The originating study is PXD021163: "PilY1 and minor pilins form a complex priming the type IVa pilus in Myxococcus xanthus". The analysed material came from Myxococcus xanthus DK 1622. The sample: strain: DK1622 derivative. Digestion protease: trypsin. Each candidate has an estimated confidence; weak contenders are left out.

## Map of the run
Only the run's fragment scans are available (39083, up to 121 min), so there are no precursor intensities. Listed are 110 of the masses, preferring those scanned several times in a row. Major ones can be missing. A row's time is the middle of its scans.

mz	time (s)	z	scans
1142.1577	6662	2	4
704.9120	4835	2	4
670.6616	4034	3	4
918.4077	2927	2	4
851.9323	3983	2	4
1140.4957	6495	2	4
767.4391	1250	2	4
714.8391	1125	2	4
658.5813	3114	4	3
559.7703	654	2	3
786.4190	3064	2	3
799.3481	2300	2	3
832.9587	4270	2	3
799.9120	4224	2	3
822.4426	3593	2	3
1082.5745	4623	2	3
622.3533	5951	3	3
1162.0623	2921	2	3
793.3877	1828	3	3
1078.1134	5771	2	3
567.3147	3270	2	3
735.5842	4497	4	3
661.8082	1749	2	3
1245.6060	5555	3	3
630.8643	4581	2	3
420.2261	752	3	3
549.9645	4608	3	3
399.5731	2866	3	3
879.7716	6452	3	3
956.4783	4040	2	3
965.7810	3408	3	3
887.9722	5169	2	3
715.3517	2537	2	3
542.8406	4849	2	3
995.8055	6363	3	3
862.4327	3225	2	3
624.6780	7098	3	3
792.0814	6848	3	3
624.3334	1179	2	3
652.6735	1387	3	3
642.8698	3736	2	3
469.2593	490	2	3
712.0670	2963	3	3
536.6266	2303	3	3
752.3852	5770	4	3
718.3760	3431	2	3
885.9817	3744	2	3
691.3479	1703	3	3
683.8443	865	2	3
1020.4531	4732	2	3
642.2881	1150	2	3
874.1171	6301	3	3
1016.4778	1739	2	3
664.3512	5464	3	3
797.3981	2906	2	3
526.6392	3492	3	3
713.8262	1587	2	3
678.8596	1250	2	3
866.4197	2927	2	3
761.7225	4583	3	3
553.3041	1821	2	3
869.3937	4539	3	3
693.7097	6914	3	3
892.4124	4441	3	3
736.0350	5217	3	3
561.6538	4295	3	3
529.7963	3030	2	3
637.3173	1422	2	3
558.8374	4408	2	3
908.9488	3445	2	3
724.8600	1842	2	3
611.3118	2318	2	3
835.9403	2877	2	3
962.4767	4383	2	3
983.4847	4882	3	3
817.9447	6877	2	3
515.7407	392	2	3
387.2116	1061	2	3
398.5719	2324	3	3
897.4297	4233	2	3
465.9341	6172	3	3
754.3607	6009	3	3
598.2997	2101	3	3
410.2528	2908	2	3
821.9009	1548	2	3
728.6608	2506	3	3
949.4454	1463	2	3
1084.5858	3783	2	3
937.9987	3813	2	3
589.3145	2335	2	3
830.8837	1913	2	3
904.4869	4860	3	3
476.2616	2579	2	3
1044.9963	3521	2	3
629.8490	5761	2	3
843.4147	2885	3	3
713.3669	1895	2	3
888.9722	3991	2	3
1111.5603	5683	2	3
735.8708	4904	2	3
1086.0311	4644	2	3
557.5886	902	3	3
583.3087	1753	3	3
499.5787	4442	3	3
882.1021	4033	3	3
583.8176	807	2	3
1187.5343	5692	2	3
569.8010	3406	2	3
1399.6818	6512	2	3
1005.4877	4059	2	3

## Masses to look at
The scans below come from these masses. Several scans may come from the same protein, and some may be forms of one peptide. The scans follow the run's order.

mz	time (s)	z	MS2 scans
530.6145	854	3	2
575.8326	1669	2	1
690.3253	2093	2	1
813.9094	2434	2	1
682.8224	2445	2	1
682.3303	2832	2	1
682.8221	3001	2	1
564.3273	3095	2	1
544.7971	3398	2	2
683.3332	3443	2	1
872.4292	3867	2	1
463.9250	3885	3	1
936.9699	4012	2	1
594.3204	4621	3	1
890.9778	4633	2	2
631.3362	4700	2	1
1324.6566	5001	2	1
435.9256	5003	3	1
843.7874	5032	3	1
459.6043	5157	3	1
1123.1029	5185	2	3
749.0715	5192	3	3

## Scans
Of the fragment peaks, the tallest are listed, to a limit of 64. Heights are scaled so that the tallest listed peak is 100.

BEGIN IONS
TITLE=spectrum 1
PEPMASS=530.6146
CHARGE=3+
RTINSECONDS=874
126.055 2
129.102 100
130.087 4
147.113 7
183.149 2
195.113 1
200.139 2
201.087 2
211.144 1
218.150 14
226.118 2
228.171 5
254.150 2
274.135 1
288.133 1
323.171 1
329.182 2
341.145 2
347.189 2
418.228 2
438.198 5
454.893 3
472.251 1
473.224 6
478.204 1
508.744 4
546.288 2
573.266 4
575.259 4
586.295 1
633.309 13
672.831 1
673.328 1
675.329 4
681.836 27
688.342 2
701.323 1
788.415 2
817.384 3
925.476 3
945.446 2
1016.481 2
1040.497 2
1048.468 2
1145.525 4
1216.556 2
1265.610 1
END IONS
Assignment: VKPPQDHIEQAEAK [confident, 99%]
Protein: fructose-bisphosphate aldolase (MXAN_3743, Q1D5Z8)
Annotation: y1-H2O at 129.10, y1-NH3 at 130.09, y1 at 147.11, y2-H2O at 200.14, b2-NH3 at 211.14, y2 at 218.15, b2 at 228.17, int(PPQ) at 323.17, y3-H2O at 329.18, int(PQD) at 341.15, y3 at 347.19, y4 at 418.23, int(PPQD) at 438.20, y12³⁺ at 454.89, int(PQDH) at 478.20, y5 at 546.29, int(PPQDH) at 575.26, y11²⁺ at 633.31, y12-H2O²⁺ at 672.83, y12-NH3²⁺ at 673.33, y6 at 675.33, y12²⁺ at 681.84, int(PPQDHI) at 688.34, y7 at 788.42, y8 at 925.48, y9 at 1040.50, y11 at 1265.61

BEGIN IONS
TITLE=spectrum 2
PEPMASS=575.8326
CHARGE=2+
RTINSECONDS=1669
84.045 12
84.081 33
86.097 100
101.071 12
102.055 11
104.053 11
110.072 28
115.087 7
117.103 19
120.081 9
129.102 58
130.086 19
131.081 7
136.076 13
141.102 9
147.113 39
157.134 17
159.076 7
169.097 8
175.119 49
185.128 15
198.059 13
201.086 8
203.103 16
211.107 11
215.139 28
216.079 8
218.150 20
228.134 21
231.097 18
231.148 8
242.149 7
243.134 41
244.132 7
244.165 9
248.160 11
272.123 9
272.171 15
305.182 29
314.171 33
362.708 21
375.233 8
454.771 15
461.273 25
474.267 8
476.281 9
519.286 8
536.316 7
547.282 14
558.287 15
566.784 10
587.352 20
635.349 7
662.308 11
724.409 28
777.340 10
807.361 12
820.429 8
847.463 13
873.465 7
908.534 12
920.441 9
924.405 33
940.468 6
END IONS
Assignment: LEALHAQGLAK [confident, 99%]
Protein: Lipoprotein (MXAN_3448, Q1D6S8)
Annotation: immonium E-H2O at 84.05, immonium K-NH3 at 84.08, immonium L/I at 86.10, immonium Q at 101.07, immonium E at 102.06, immonium H at 110.07, y1-H2O at 129.10, y1-NH3 at 130.09, y1 at 147.11, a2 at 215.14, y2 at 218.15, int(GLA) at 242.15, b2 at 243.13, b3 at 314.17, y7²⁺ at 362.71, y9²⁺ at 454.77, y10²⁺ at 519.29, y6 at 587.35, b6 at 635.35, y7 at 724.41, b8 at 820.43, y9 at 908.53

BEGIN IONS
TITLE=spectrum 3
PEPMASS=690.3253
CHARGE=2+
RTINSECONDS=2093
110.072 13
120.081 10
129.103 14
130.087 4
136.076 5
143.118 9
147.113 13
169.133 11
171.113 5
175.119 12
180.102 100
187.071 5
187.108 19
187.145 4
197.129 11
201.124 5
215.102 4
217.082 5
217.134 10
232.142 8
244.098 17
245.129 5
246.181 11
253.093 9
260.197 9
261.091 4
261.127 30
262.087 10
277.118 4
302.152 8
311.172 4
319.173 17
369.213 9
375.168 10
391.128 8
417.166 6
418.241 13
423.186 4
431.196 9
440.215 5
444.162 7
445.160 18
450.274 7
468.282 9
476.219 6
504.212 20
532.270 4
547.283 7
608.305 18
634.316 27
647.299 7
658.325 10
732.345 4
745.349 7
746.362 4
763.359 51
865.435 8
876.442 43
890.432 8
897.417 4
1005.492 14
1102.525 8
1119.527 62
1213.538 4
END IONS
Assignment: LM[Oxidation]NEIESEVSGR [confident, 99%]
Protein: Biotin carboxyl carrier protein of acetyl-CoA carboxylase (accB, Q1D0B8)
Annotation: y1 at 175.12, b2-CH4SO at 197.13, y2 at 232.14, b2 at 261.13, b3-CH4SO at 311.17, y3 at 319.17, b3 at 375.17, int(M[Oxidation]NE) at 391.13, y4 at 418.24, b4-CH4SO at 440.22, a4 at 476.22, b4 at 504.21, y5 at 547.28, y6 at 634.32, p-CH4SO²⁺ at 658.33, y7-H2O at 745.35, y7 at 763.36, y8 at 876.44, y9 at 1005.49, y10 at 1119.53

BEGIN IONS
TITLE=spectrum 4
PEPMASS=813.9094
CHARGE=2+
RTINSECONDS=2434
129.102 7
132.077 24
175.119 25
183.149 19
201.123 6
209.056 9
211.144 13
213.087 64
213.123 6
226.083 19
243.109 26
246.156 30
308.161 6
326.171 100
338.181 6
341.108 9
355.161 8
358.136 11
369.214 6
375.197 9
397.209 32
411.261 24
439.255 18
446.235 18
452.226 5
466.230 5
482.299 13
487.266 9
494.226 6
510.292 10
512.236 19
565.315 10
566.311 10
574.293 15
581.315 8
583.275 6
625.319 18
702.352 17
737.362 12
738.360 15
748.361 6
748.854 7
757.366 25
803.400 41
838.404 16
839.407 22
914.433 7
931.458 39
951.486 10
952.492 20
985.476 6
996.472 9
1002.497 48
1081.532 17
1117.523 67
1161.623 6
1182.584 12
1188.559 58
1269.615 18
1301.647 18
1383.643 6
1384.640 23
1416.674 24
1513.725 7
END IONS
Assignment: LPDLADAQTQQAEAR [confident, 99%]
Protein: Lipoprotein (MXAN_3448, Q1D6S8)
Annotation: y1 at 175.12, a2 at 183.15, b2 at 211.14, int(PD) at 213.09, y2 at 246.16, b3-H2O at 308.16, b3 at 326.17, y3 at 375.20, int(PDLA) at 397.21, a4 at 411.26, b4 at 439.26, y4 at 446.24, y8²⁺ at 466.23, a5 at 482.30, b5 at 510.29, int(PDLAD) at 512.24, y5 at 574.29, int(PDLADA) at 583.28, b6 at 625.32, y6 at 702.35, y14-H2O²⁺ at 748.36, y14-NH3²⁺ at 748.85, y14²⁺ at 757.37, y7 at 803.40, y8-NH3 at 914.43, y8 at 931.46, y9-NH3 at 985.48, y9 at 1002.50, y10 at 1117.52, y11 at 1188.56, y12 at 1301.65, y13 at 1416.67, y14 at 1513.73
Likely also present: NQDSTELTGDINYR (2+, m/z 813.37): b2 at 243.11, y2 at 338.18, b3 at 358.14, y3 at 452.23, y6 at 737.36, y7 at 838.40, y8 at 951.49, y12 at 1383.64

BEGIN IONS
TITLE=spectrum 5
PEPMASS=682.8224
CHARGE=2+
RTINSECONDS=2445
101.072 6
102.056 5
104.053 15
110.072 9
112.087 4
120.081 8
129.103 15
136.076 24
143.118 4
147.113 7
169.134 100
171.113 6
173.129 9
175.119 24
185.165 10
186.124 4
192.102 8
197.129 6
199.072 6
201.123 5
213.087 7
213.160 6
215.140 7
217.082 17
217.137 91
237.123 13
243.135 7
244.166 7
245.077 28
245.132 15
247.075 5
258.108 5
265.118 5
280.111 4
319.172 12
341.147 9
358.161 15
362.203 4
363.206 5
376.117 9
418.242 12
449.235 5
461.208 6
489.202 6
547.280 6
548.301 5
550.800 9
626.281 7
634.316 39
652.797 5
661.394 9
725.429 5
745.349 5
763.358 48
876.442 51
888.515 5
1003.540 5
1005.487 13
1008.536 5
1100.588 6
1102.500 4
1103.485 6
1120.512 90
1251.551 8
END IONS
Compared with scan 3, the neutral mass is about 15.01 Da lighter. Recurring here: scan 3's y1, y3, y4, y5, y6, y7, y8 and y9. Shifted by that mass: that scan's b4 to 489.20.
Assignment: LMN[Deamidated]EIESEVSGR [confident, 99%]
Protein: Biotin carboxyl carrier protein of acetyl-CoA carboxylase (accB, Q1D0B8)
Annotation: immonium E at 102.06, immonium M at 104.05, immonium R-NH3 at 112.09, y1 at 175.12, int(ES-H2O) at 199.07, int(EI-CO) at 215.14, int(ES) at 217.08, a2 at 217.14, int(EI) at 243.14, int(N[Deamidated]E) at 245.08, b2 at 245.13, int(MN[Deamidated]) at 247.08, y3 at 319.17, int(N[Deamidated]EI) at 358.16, int(MN[Deamidated]E) at 376.12, y4 at 418.24, a4 at 461.21, b4 at 489.20, y5 at 547.28, y11²⁺ at 626.28, y6 at 634.32, y7-H2O at 745.35, y7 at 763.36, y8 at 876.44, y9 at 1005.49, y10-H2O at 1102.50, y10-NH3 at 1103.49, y10 at 1120.51, y11 at 1251.55

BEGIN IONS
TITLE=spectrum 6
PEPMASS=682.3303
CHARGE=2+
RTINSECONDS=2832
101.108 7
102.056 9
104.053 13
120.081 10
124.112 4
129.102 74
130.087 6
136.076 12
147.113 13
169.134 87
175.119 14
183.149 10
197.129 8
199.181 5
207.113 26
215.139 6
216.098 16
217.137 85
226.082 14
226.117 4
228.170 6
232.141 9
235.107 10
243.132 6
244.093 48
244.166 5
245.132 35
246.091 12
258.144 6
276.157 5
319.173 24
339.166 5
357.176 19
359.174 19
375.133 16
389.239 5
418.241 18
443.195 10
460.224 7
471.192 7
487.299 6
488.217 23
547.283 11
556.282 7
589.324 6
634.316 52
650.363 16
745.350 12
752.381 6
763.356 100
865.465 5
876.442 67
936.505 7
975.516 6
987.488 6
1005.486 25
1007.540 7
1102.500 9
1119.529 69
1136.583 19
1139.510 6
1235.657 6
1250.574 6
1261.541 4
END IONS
Against scan 5, this peptide measures about 0.98 Da lighter. Recurring here: scan 5's y1, y3, y4, y5, y6, y7, y8 and y9. Moved by the same mass: scan 5's b4 to 488.22, y10 to 1119.53, y11 to 1250.57.
Assignment: LMNEIESEVSGR [confident, 99%]
Protein: Biotin carboxyl carrier protein of acetyl-CoA carboxylase (accB, Q1D0B8)
Annotation: immonium E at 102.06, immonium M at 104.05, y1 at 175.12, int(EI-CO) at 215.14, int(NE-CO) at 216.10, a2 at 217.14, int(NE-H2O) at 226.08, y2 at 232.14, int(EI) at 243.13, int(NE) at 244.09, b2 at 245.13, int(MN) at 246.09, y3 at 319.17, int(NEI-H2O) at 339.17, int(NEI) at 357.18, b3 at 359.17, int(MNE) at 375.13, y4 at 418.24, a4 at 460.22, b4-NH3 at 471.19, b4 at 488.22, y5 at 547.28, y6 at 634.32, y7-H2O at 745.35, y7 at 763.36, y8 at 876.44, y9 at 1005.49, y10-NH3 at 1102.50, y10 at 1119.53, y11 at 1250.57

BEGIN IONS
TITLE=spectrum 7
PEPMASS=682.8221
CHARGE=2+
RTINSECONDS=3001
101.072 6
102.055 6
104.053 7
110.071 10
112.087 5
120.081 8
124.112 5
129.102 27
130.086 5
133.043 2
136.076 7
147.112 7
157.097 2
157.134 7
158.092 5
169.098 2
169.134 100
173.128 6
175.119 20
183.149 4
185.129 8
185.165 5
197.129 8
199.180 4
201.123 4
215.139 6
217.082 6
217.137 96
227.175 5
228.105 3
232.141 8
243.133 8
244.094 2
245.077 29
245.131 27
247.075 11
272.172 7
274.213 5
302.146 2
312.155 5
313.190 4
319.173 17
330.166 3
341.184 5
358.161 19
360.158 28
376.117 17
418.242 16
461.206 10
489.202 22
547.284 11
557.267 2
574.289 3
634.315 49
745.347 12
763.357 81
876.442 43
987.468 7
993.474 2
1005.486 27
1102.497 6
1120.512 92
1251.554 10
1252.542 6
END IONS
The same precursor as scan 5, but 9 min later. The peaks in common include scan 5's y4, y5, y6, y7, y8, y9, y10 and y11.
Assignment: LMN[Deamidated]EIESEVSGR [confident, 99%]
Protein: Biotin carboxyl carrier protein of acetyl-CoA carboxylase (accB, Q1D0B8)
Annotation: immonium E at 102.06, immonium M at 104.05, immonium R-NH3 at 112.09, y1-NH3 at 158.09, y1 at 175.12, int(EI-CO) at 215.14, int(ES) at 217.08, a2 at 217.14, y2 at 232.14, int(EI) at 243.13, int(N[Deamidated]E) at 245.08, b2 at 245.13, int(MN[Deamidated]) at 247.08, y3-NH3 at 302.15, int(IES-H2O) at 312.16, y3 at 319.17, int(IES) at 330.17, int(N[Deamidated]EI) at 358.16, b3 at 360.16, int(MN[Deamidated]E) at 376.12, y4 at 418.24, a4 at 461.21, b4 at 489.20, y5 at 547.28, y6 at 634.32, y7-H2O at 745.35, y7 at 763.36, y8 at 876.44, y9-H2O at 987.47, y9 at 1005.49, y10-H2O at 1102.50, y10 at 1120.51, y11 at 1251.55

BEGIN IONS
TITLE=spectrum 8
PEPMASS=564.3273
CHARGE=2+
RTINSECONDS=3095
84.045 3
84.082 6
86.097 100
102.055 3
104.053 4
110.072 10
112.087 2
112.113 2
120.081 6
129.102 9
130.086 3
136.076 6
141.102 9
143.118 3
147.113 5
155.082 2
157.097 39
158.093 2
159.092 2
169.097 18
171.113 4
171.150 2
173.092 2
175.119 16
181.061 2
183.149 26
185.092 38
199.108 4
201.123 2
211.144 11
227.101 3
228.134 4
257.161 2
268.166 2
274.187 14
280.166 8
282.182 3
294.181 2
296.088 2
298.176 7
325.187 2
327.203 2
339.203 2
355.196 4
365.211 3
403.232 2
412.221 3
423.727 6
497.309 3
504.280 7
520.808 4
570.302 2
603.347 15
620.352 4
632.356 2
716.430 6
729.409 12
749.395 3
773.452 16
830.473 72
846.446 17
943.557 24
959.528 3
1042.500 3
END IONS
Assignment: SPIGGIVTEVR [confident, 99%]
Protein: Lipoprotein (MXAN_3448, Q1D6S8)
Annotation: immonium E-H2O at 84.05, immonium L/I at 86.10, immonium E at 102.06, immonium R-NH3 at 112.09, int(IG-CO) at 143.12, a2 at 157.10, y1-NH3 at 158.09, int(IG) at 171.11, y1 at 175.12, int(PI-CO) at 183.15, b2 at 185.09, int(VT) at 201.12, int(PI) at 211.14, int(IGG) at 228.13, y2-NH3 at 257.16, int(PIG) at 268.17, y2 at 274.19, b3-H2O at 280.17, b3 at 298.18, int(PIGG) at 325.19, a4 at 327.20, b4 at 355.20, y3 at 403.23, b5 at 412.22, y4 at 504.28, y10²⁺ at 520.81, y5 at 603.35, y6 at 716.43, y7 at 773.45, y8 at 830.47, y9 at 943.56

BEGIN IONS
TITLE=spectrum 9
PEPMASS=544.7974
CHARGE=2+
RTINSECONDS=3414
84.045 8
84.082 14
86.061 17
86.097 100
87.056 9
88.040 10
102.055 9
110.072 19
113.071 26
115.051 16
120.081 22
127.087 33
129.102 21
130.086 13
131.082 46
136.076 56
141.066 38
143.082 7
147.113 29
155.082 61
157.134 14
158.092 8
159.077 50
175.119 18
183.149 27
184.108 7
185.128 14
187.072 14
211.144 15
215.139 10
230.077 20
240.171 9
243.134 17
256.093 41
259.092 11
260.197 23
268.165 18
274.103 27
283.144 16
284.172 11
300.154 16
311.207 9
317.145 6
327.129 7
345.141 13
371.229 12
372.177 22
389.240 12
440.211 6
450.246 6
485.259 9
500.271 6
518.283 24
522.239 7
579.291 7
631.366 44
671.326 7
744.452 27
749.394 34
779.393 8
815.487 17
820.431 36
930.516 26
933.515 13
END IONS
Assignment: GTDALLEEIK [confident, 99%]
Protein: fructose-bisphosphate aldolase (MXAN_3743, Q1D5Z8)
Annotation: immonium E-H2O at 84.05, immonium K-NH3 at 84.08, immonium L/I at 86.10, immonium D at 88.04, immonium E at 102.06, y1-H2O at 129.10, y1-NH3 at 130.09, a2 at 131.08, b2-H2O at 141.07, y1 at 147.11, int(AL-CO) at 157.13, b2 at 159.08, int(AL) at 185.13, int(DA) at 187.07, int(LE-CO) at 215.14, int(LE) at 243.13, b3-H2O at 256.09, int(EE) at 259.09, y2 at 260.20, b3 at 274.10, int(DAL) at 300.15, a4 at 317.15, b4-H2O at 327.13, b4 at 345.14, y3-H2O at 371.23, int(LEE) at 372.18, y3 at 389.24, b5-H2O at 440.21, int(LLEE) at 485.26, y4-H2O at 500.27, y4 at 518.28, y5 at 631.37, y6 at 744.45, y7 at 815.49, y8 at 930.52

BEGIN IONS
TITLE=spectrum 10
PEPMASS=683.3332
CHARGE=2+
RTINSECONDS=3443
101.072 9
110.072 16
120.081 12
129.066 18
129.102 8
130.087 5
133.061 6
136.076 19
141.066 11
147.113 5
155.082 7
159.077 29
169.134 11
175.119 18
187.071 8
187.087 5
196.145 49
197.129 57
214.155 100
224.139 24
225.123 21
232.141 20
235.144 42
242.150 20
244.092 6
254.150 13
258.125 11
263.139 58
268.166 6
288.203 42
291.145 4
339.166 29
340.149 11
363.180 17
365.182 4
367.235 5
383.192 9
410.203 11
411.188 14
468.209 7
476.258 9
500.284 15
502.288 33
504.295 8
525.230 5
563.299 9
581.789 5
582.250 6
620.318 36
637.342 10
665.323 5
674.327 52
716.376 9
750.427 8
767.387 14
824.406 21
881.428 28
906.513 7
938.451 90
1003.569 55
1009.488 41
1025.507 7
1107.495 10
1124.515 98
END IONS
Assignment: QIN[Deamidated]AGGGFGSIMGR [confident, 99%]
Protein: fructose-bisphosphate aldolase (MXAN_3743, Q1D5Z8)
Annotation: a1 at 101.07, immonium F at 120.08, int(AG) at 129.07, int(N[Deamidated]A-CO) at 159.08, y1 at 175.12, int(N[Deamidated]A) at 187.07, a2 at 214.16, b2-H2O at 224.14, b2-NH3 at 225.12, y2 at 232.14, b2 at 242.15, int(N[Deamidated]AG) at 244.09, b3-H2O at 339.17, b3-NH3 at 340.15, y3 at 363.18, b4-H2O at 410.20, b4-NH3 at 411.19, b5-NH3 at 468.21, b6-NH3 at 525.23, y5 at 563.30, b7-NH3 at 582.25, y6 at 620.32, p-H2O²⁺ at 674.33, y7 at 767.39, y8 at 824.41, y9 at 881.43, y10 at 938.45, y11 at 1009.49, y12-NH3 at 1107.50, y12 at 1124.52

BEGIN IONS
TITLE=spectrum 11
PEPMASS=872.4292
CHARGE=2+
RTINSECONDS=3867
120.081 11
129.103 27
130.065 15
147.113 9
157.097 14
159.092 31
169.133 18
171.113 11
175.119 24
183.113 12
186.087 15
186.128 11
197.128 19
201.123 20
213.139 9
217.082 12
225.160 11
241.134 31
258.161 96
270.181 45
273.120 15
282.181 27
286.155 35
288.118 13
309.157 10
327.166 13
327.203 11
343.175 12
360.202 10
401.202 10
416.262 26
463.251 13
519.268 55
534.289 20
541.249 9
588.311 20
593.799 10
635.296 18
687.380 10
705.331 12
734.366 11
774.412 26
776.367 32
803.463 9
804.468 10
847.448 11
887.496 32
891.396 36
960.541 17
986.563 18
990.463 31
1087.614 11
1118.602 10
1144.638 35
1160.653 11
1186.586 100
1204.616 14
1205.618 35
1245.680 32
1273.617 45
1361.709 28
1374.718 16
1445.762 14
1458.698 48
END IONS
Assignment: WVGQSPVVDAADGTWR [confident, 99%]
Protein: Lipoprotein (MXAN_3448, Q1D6S8)
Annotation: int(VG-CO) at 129.10, int(VG) at 157.10, immonium W at 159.09, int(PV-CO) at 169.13, y1 at 175.12, int(GQ) at 186.09, int(PV) at 197.13, a2 at 258.16, int(GQS) at 273.12, b2 at 286.16, b3 at 343.18, y4 at 519.27, y11²⁺ at 593.80, y6 at 705.33, y7 at 776.37, y8 at 891.40, y9 at 990.46, y11 at 1186.59, y12 at 1273.62, y14 at 1458.70
Likely also present: VTVAETGTVLSVGDGIAR (2+, m/z 872.98): b2 at 201.12, y4 at 416.26, y6 at 588.31, y7 at 687.38, y8 at 774.41, y9 at 887.50, y10 at 986.56, y11 at 1087.61, y12 at 1144.64, y13 at 1245.68, y14 at 1374.72, y15 at 1445.76

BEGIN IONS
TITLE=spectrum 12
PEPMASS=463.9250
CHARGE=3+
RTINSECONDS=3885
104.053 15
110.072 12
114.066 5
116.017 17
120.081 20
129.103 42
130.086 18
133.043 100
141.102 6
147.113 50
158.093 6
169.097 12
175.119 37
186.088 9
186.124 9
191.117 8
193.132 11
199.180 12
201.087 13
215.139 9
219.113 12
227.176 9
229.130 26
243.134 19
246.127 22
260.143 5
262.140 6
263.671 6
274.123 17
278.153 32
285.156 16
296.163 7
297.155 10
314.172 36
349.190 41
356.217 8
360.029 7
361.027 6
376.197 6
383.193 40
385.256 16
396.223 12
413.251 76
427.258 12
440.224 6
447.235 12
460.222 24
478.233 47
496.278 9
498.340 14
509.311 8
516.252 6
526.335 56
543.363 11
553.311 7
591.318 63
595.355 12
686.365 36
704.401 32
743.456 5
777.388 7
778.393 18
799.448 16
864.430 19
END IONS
Assignment: KGQVLC[Carbamidomethyl]IIEAMK [confident, 99%]
Protein: Biotin carboxyl carrier protein of acetyl-CoA carboxylase (accB, Q1D0B8)
Annotation: immonium M at 104.05, y1-H2O at 129.10, y1-NH3 at 130.09, immonium C(cam) at 133.04, y1 at 147.11, int(GQ-CO) at 158.09, b2-NH3 at 169.10, int(GQ) at 186.09, b2 at 186.12, int(II-CO) at 199.18, int(EA) at 201.09, int(IE-CO) at 215.14, int(II) at 227.18, int(IE) at 243.13, int(LC[Carbamidomethyl]-CO) at 246.13, y2-H2O at 260.14, b5²⁺ at 263.67, int(LC[Carbamidomethyl]) at 274.12, y2 at 278.15, int(GQV) at 285.16, y5²⁺ at 296.16, b3-NH3 at 297.16, int(IEA) at 314.17, y3 at 349.19, int(IIE) at 356.22, a4 at 385.26, b4-NH3 at 396.22, b4 at 413.25, int(IIEA) at 427.26, y4-H2O at 460.22, y4 at 478.23, a5 at 498.34, b5-NH3 at 509.31, int(C[Carbamidomethyl]IIE) at 516.25, b5 at 526.34, y5 at 591.32, b6 at 686.37, y6 at 704.40, b7 at 799.45, y7 at 864.43

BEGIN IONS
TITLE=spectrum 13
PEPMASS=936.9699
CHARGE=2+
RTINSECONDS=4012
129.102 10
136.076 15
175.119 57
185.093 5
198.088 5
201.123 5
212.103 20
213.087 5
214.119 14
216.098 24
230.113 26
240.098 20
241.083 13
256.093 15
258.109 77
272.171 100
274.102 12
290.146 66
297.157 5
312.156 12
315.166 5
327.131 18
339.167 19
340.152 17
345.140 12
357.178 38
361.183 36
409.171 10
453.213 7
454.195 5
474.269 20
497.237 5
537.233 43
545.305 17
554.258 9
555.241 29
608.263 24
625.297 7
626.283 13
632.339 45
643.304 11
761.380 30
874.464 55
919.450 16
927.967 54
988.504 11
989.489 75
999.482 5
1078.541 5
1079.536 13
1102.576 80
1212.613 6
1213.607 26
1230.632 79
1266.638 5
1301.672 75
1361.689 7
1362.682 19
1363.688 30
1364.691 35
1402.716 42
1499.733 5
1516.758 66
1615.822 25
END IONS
Assignment: unidentified

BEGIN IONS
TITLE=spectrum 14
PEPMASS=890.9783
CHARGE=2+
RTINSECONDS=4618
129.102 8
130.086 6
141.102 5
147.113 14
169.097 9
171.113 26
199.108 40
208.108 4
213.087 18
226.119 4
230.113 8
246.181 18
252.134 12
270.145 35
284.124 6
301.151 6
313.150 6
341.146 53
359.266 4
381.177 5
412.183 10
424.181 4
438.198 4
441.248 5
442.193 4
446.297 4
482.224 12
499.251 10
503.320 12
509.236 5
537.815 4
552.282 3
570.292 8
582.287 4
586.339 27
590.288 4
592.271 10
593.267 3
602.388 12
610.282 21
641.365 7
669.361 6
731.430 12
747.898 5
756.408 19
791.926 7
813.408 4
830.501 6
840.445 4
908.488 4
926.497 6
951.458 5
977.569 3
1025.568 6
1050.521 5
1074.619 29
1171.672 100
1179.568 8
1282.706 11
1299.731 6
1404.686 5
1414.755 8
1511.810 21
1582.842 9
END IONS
Assignment: TPAPDQPPFVEVGSIVK [confident, 99%]
Protein: Biotin carboxyl carrier protein of acetyl-CoA carboxylase (accB, Q1D0B8)
Annotation: y1-H2O at 129.10, y1-NH3 at 130.09, int(PA-CO) at 141.10, y1 at 147.11, int(PA) at 169.10, a2 at 171.11, b2 at 199.11, int(PD) at 213.09, int(QP) at 226.12, y2 at 246.18, b3-H2O at 252.13, b3 at 270.15, int(APD) at 284.12, int(PDQ) at 341.15, y3 at 359.27, int(PAPD) at 381.18, int(APDQ) at 412.18, int(PDQP) at 438.20, int(PPFV) at 441.25, y4 at 446.30, b5 at 482.22, y5 at 503.32, int(PAPDQ) at 509.24, y10²⁺ at 537.82, int(PPFVE) at 570.29, a6 at 582.29, y11²⁺ at 586.34, b6-H2O at 592.27, y6 at 602.39, b6 at 610.28, y12-H2O²⁺ at 641.37, int(PPFVEV) at 669.36, y7 at 731.43, y14-NH3²⁺ at 747.90, y14²⁺ at 756.41, y15²⁺ at 791.93, y8 at 830.50, y16²⁺ at 840.45, b9 at 951.46, y9 at 977.57, b10 at 1050.52, y10 at 1074.62, y11 at 1171.67, b11 at 1179.57, y12-NH3 at 1282.71, y12 at 1299.73, b14-H2O at 1404.69, y13 at 1414.76, y14 at 1511.81, y15 at 1582.84

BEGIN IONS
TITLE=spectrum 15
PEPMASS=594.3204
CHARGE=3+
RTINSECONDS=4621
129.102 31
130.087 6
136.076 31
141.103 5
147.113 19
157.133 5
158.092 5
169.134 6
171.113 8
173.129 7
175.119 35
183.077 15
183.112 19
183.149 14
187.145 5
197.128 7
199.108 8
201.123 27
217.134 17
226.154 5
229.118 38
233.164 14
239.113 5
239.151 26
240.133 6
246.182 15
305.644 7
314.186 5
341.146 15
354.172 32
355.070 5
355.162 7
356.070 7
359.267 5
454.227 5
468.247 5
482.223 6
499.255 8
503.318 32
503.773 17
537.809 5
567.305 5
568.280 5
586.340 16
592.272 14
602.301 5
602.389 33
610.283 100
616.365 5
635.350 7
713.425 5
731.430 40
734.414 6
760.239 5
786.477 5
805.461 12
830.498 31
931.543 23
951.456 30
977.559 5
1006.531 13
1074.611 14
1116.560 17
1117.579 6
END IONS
Same neutral mass as scan 14, at another charge and at about the same time. The peaks in common include scan 14's y5, y6, y7, y8, y9, y10, y10²⁺ and y11²⁺.
Assignment: TPAPDQPPFVEVGSIVK [confident, 99%]
Protein: Biotin carboxyl carrier protein of acetyl-CoA carboxylase (accB, Q1D0B8)
Annotation: y1-H2O at 129.10, y1-NH3 at 130.09, y1 at 147.11, a2 at 171.11, int(SI-CO) at 173.13, int(SI-H2O) at 183.11, b2 at 199.11, int(SI) at 201.12, int(VE) at 229.12, y2 at 246.18, int(PDQ) at 341.15, y3 at 359.27, a5 at 454.23, b5 at 482.22, y5 at 503.32, y10²⁺ at 537.81, y11²⁺ at 586.34, b6-H2O at 592.27, y6 at 602.39, b6 at 610.28, y7-H2O at 713.43, y7 at 731.43, y8 at 830.50, b9 at 951.46, y9 at 977.56, y10 at 1074.61

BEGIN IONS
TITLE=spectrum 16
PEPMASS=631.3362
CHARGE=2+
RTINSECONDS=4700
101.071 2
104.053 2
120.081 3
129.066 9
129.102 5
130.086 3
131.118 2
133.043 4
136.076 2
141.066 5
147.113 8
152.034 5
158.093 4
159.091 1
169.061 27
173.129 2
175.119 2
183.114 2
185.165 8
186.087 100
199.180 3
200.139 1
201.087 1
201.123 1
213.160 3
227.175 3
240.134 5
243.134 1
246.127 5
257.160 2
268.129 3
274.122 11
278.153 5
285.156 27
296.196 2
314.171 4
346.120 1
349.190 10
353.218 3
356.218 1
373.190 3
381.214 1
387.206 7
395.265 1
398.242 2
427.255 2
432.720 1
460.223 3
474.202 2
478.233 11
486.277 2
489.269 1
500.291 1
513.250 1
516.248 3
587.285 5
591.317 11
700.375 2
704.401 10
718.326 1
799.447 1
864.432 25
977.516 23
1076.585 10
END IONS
Relative to scan 12, the neutral mass is about 128.10 Da lighter. The peaks in common include scan 12's y1, y2, y3, y4, y5, y6 and y7. Moved by the same mass: that scan's b4 to 285.16 (b3 here), b5 to 398.24 (b4 here).
Assignment: GQVLC[Carbamidomethyl]IIEAMK [confident, 99%]
Protein: Biotin carboxyl carrier protein of acetyl-CoA carboxylase (accB, Q1D0B8)
Annotation: immonium Q at 101.07, immonium M at 104.05, y1-H2O at 129.10, y1-NH3 at 130.09, immonium C(cam) at 133.04, y1 at 147.11, a2 at 158.09, b2-NH3 at 169.06, int(VL-CO) at 185.17, b2 at 186.09, int(II-CO) at 199.18, int(EA) at 201.09, int(VL) at 213.16, int(II) at 227.18, int(IE) at 243.13, int(LC[Carbamidomethyl]-CO) at 246.13, a3 at 257.16, b3-NH3 at 268.13, int(LC[Carbamidomethyl]) at 274.12, y2 at 278.15, b3 at 285.16, int(IEA) at 314.17, y3 at 349.19, int(IIE) at 356.22, int(VLC[Carbamidomethyl]) at 373.19, b4-NH3 at 381.21, int(LC[Carbamidomethyl]I) at 387.21, b4 at 398.24, int(IIEA) at 427.26, y7²⁺ at 432.72, y4-H2O at 460.22, y4 at 478.23, int(VLC[Carbamidomethyl]I) at 486.28, int(LC[Carbamidomethyl]II) at 500.29, int(C[Carbamidomethyl]IIE) at 516.25, y5 at 591.32, y6 at 704.40, y7 at 864.43, y8 at 977.52, y9 at 1076.59

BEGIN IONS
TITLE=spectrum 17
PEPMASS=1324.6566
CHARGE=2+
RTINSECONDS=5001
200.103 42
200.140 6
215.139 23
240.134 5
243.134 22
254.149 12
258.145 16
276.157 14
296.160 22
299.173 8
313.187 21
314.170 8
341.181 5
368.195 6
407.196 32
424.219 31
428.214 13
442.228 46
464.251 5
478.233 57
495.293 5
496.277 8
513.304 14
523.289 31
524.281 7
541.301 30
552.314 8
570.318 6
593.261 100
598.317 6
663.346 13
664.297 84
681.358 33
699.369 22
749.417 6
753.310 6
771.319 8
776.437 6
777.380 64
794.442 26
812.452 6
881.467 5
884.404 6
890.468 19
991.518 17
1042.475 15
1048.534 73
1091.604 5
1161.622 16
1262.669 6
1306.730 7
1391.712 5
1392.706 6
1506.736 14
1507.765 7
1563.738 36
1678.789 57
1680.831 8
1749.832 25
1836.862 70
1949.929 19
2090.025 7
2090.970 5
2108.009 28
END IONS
Assignment: no peptide assigned

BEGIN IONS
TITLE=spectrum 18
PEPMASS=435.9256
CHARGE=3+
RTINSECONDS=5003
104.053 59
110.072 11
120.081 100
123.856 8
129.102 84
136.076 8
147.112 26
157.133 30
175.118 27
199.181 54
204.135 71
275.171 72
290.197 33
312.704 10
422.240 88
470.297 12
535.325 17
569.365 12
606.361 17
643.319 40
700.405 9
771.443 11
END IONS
Assignment: LLKDVMAIFAGK [confident, 99%]
Protein: fructose-bisphosphate aldolase (MXAN_3743, Q1D5Z8)
Annotation: immonium M at 104.05, immonium F at 120.08, y1-H2O at 129.10, y1 at 147.11, a2 at 199.18, y2 at 204.14, y3 at 275.17, y4 at 422.24, b4 at 470.30, y5 at 535.33, b5 at 569.37, y6 at 606.36, b6 at 700.41, b7 at 771.44

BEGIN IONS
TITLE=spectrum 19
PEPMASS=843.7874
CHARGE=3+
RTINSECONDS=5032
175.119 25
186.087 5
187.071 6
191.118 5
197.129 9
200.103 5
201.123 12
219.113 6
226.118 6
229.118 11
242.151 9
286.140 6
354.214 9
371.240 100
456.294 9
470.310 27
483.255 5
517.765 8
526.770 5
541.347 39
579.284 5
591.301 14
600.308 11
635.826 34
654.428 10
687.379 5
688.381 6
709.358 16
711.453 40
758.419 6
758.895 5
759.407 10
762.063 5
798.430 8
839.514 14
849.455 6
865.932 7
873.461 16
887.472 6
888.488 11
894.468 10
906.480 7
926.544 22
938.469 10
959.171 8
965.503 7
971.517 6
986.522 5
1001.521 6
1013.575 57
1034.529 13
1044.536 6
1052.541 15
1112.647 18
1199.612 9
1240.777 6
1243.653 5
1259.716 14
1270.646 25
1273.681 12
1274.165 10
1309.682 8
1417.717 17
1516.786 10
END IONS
Assignment: LSVRPPEDASFAFVSSQGIAVPVR [confident, 99%]
Protein: Lipoprotein (MXAN_3448, Q1D6S8)
Annotation: y1 at 175.12, int(QG) at 186.09, int(DA) at 187.07, int(FA-CO) at 191.12, int(VP) at 197.13, b2 at 201.12, int(FA) at 219.11, int(GIA) at 242.15, y3-NH3 at 354.21, y3 at 371.24, b4 at 456.29, y4 at 470.31, b9²⁺ at 483.26, b10-H2O²⁺ at 517.77, b10²⁺ at 526.77, y5 at 541.35, b11-H2O²⁺ at 591.30, b11²⁺ at 600.31, b12²⁺ at 635.83, y6 at 654.43, b13²⁺ at 709.36, y7 at 711.45, b14²⁺ at 758.90, y8 at 839.51, b8 at 894.47, y9 at 926.54, b18²⁺ at 938.47, b9 at 965.50, y10 at 1013.58, b10-H2O at 1034.53, b10 at 1052.54, y11 at 1112.65, b11 at 1199.61, y12 at 1259.72, b12 at 1270.65, b13 at 1417.72, b14 at 1516.79

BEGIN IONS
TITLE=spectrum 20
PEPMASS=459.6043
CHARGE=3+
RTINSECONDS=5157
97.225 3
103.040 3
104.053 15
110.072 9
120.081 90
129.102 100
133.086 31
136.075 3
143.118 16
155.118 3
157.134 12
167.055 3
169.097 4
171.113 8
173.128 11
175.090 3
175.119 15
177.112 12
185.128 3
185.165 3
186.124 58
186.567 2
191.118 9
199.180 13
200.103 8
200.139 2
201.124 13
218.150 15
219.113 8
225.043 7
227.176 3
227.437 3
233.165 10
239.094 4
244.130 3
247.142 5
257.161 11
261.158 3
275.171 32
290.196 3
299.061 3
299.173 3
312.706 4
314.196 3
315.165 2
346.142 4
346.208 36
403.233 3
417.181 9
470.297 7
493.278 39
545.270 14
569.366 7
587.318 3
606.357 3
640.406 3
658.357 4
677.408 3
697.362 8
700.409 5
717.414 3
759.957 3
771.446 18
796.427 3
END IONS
Relative to scan 18, the neutral mass is about 71.04 Da heavier. Shared peaks include scan 18's b4, b5, b6 and b7. Moved by the same mass: scan 18's y1 to 218.15 (y2 here), y2 to 275.17 (y3 here), y3 to 346.21 (y4 here), y4 to 493.28 (y5 here), y5 to 606.36 (y6 here).
Assignment: LLKDVMAIFAGKA [confident, 99%]
Protein: fructose-bisphosphate aldolase (MXAN_3743, Q1D5Z8)
Annotation: immonium M at 104.05, immonium F at 120.08, int(AI-CO) at 157.13, int(AI) at 185.13, int(GK) at 186.12, int(FA-CO) at 191.12, a2 at 199.18, y2-H2O at 200.14, y2-NH3 at 201.12, y2 at 218.15, int(FA) at 219.11, b2 at 227.18, int(IF-CO) at 233.17, int(KD) at 244.13, y5²⁺ at 247.14, y3-H2O at 257.16, int(IF) at 261.16, y3 at 275.17, int(DVM) at 346.14, y4 at 346.21, int(AIFA) at 403.23, int(DVMA) at 417.18, b4 at 470.30, y5 at 493.28, b5 at 569.37, y6 at 606.36, b6 at 700.41, b7 at 771.45

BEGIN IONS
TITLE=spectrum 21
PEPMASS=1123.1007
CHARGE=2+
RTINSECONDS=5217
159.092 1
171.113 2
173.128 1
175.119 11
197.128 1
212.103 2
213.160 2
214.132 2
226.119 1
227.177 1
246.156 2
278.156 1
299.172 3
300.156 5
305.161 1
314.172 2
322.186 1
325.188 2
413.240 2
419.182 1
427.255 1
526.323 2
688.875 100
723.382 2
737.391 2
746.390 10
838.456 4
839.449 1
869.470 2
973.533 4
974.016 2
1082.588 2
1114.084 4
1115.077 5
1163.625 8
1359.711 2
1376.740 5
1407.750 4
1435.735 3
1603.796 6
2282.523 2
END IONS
Assignment: VAEILVEN[Deamidated]GRPVEFGQALFR [confident, 99%]
Protein: Biotin carboxyl carrier protein of acetyl-CoA carboxylase (accB, Q1D0B8)
Annotation: b2 at 171.11, y1 at 175.12, int(PV) at 197.13, int(LV) at 213.16, int(GR) at 214.13, int(IL) at 227.18, b3 at 300.16, y2-NH3 at 305.16, int(AEI) at 314.17, y2 at 322.19, b4 at 413.24, int(AEIL) at 427.26, b5 at 526.32, y12²⁺ at 688.88, y13-H2O²⁺ at 737.39, y13²⁺ at 746.39, y7 at 838.46, b8 at 869.47, y17²⁺ at 973.53, b10 at 1082.59, p-H2O²⁺ at 1114.08, y10 at 1163.63, y12-NH3 at 1359.71, y12 at 1376.74, b13 at 1407.75, y14-NH3 at 1603.80

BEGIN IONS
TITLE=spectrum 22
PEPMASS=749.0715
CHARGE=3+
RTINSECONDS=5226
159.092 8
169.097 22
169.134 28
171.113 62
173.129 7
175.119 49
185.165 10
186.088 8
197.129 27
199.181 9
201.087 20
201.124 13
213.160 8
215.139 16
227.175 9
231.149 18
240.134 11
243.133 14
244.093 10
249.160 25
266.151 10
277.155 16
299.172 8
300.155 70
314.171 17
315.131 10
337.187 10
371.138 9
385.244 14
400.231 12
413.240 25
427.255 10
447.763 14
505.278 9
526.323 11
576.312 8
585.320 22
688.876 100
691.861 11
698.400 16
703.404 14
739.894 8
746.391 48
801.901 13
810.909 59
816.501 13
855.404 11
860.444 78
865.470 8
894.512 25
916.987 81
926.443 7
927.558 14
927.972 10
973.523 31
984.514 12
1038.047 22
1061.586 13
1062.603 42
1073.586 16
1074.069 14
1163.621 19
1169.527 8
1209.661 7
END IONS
The same neutral mass as scan 21, at another charge and at about the same time. The peaks in common include scan 21's b3, b4, b5, y1, y10, y12²⁺, y13²⁺ and y17²⁺.
Assignment: VAEILVEN[Deamidated]GRPVEFGQALFR [confident, 99%]
Protein: Biotin carboxyl carrier protein of acetyl-CoA carboxylase (accB, Q1D0B8)
Annotation: int(PV-CO) at 169.13, b2 at 171.11, y1 at 175.12, int(LV-CO) at 185.17, int(GQ) at 186.09, int(PV) at 197.13, int(IL-CO) at 199.18, int(AE) at 201.09, int(LV) at 213.16, int(EI-CO) at 215.14, int(IL) at 227.18, int(EI) at 243.13, b3 at 300.16, int(AEI) at 314.17, a4 at 385.24, b4 at 413.24, int(AEIL) at 427.26, b5 at 526.32, y12²⁺ at 688.88, y13²⁺ at 746.39, y14-H2O²⁺ at 801.90, y14²⁺ at 810.91, y15²⁺ at 860.44, y16²⁺ at 916.99, y17²⁺ at 973.52, y18²⁺ at 1038.05, y10 at 1163.62

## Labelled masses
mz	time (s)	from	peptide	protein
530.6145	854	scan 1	VKPPQDHIEQAEAK	fructose-bisphosphate aldolase (Q1D5Z8)
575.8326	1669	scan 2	LEALHAQGLAK	Lipoprotein (Q1D6S8)
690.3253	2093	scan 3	LM[Oxidation]NEIESEVSGR	accB
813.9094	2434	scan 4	LPDLADAQTQQAEAR	Lipoprotein (Q1D6S8)
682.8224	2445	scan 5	LMN[Deamidated]EIESEVSGR	accB
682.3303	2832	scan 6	LMNEIESEVSGR	accB
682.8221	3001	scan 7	LMN[Deamidated]EIESEVSGR	accB
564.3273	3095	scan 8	SPIGGIVTEVR	Lipoprotein (Q1D6S8)
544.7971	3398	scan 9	GTDALLEEIK	fructose-bisphosphate aldolase (Q1D5Z8)
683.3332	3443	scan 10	QIN[Deamidated]AGGGFGSIMGR	fructose-bisphosphate aldolase (Q1D5Z8)
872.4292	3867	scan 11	WVGQSPVVDAADGTWR	Lipoprotein (Q1D6S8)
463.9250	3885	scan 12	KGQVLC[Carbamidomethyl]IIEAMK	accB
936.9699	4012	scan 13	unknown	-
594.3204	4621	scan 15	TPAPDQPPFVEVGSIVK	accB
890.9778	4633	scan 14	TPAPDQPPFVEVGSIVK	accB
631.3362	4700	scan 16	GQVLC[Carbamidomethyl]IIEAMK	accB
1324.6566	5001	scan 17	unknown	-
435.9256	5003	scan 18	LLKDVMAIFAGK	fructose-bisphosphate aldolase (Q1D5Z8)
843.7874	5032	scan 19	LSVRPPEDASFAFVSSQGIAVPVR	Lipoprotein (Q1D6S8)
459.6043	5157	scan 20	LLKDVMAIFAGKA	fructose-bisphosphate aldolase (Q1D5Z8)
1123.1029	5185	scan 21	VAEILVEN[Deamidated]GRPVEFGQALFR	accB
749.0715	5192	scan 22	VAEILVEN[Deamidated]GRPVEFGQALFR	accB

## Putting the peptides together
- Scans 1, 9, 10, 18 and 20: 5 peptides of fructose-bisphosphate aldolase (MXAN_3743, Q1D5Z8). These scans cover residues 223-236, 276-299 and 312-324 of its 324 residues.
- Scans 2, 4, 8, 11 and 19: 5 peptides of Lipoprotein (MXAN_3448, Q1D6S8). These scans cover residues 129-154, 187-197 and 226-265 of its 369 residues.
- Scans 3, 5, 6, 7, 12, 14, 15, 16, 21 and 22: 5 peptides of Biotin carboxyl carrier protein of acetyl-CoA carboxylase (accB, Q1D0B8). These scans cover residues 135-195 of its 199 residues.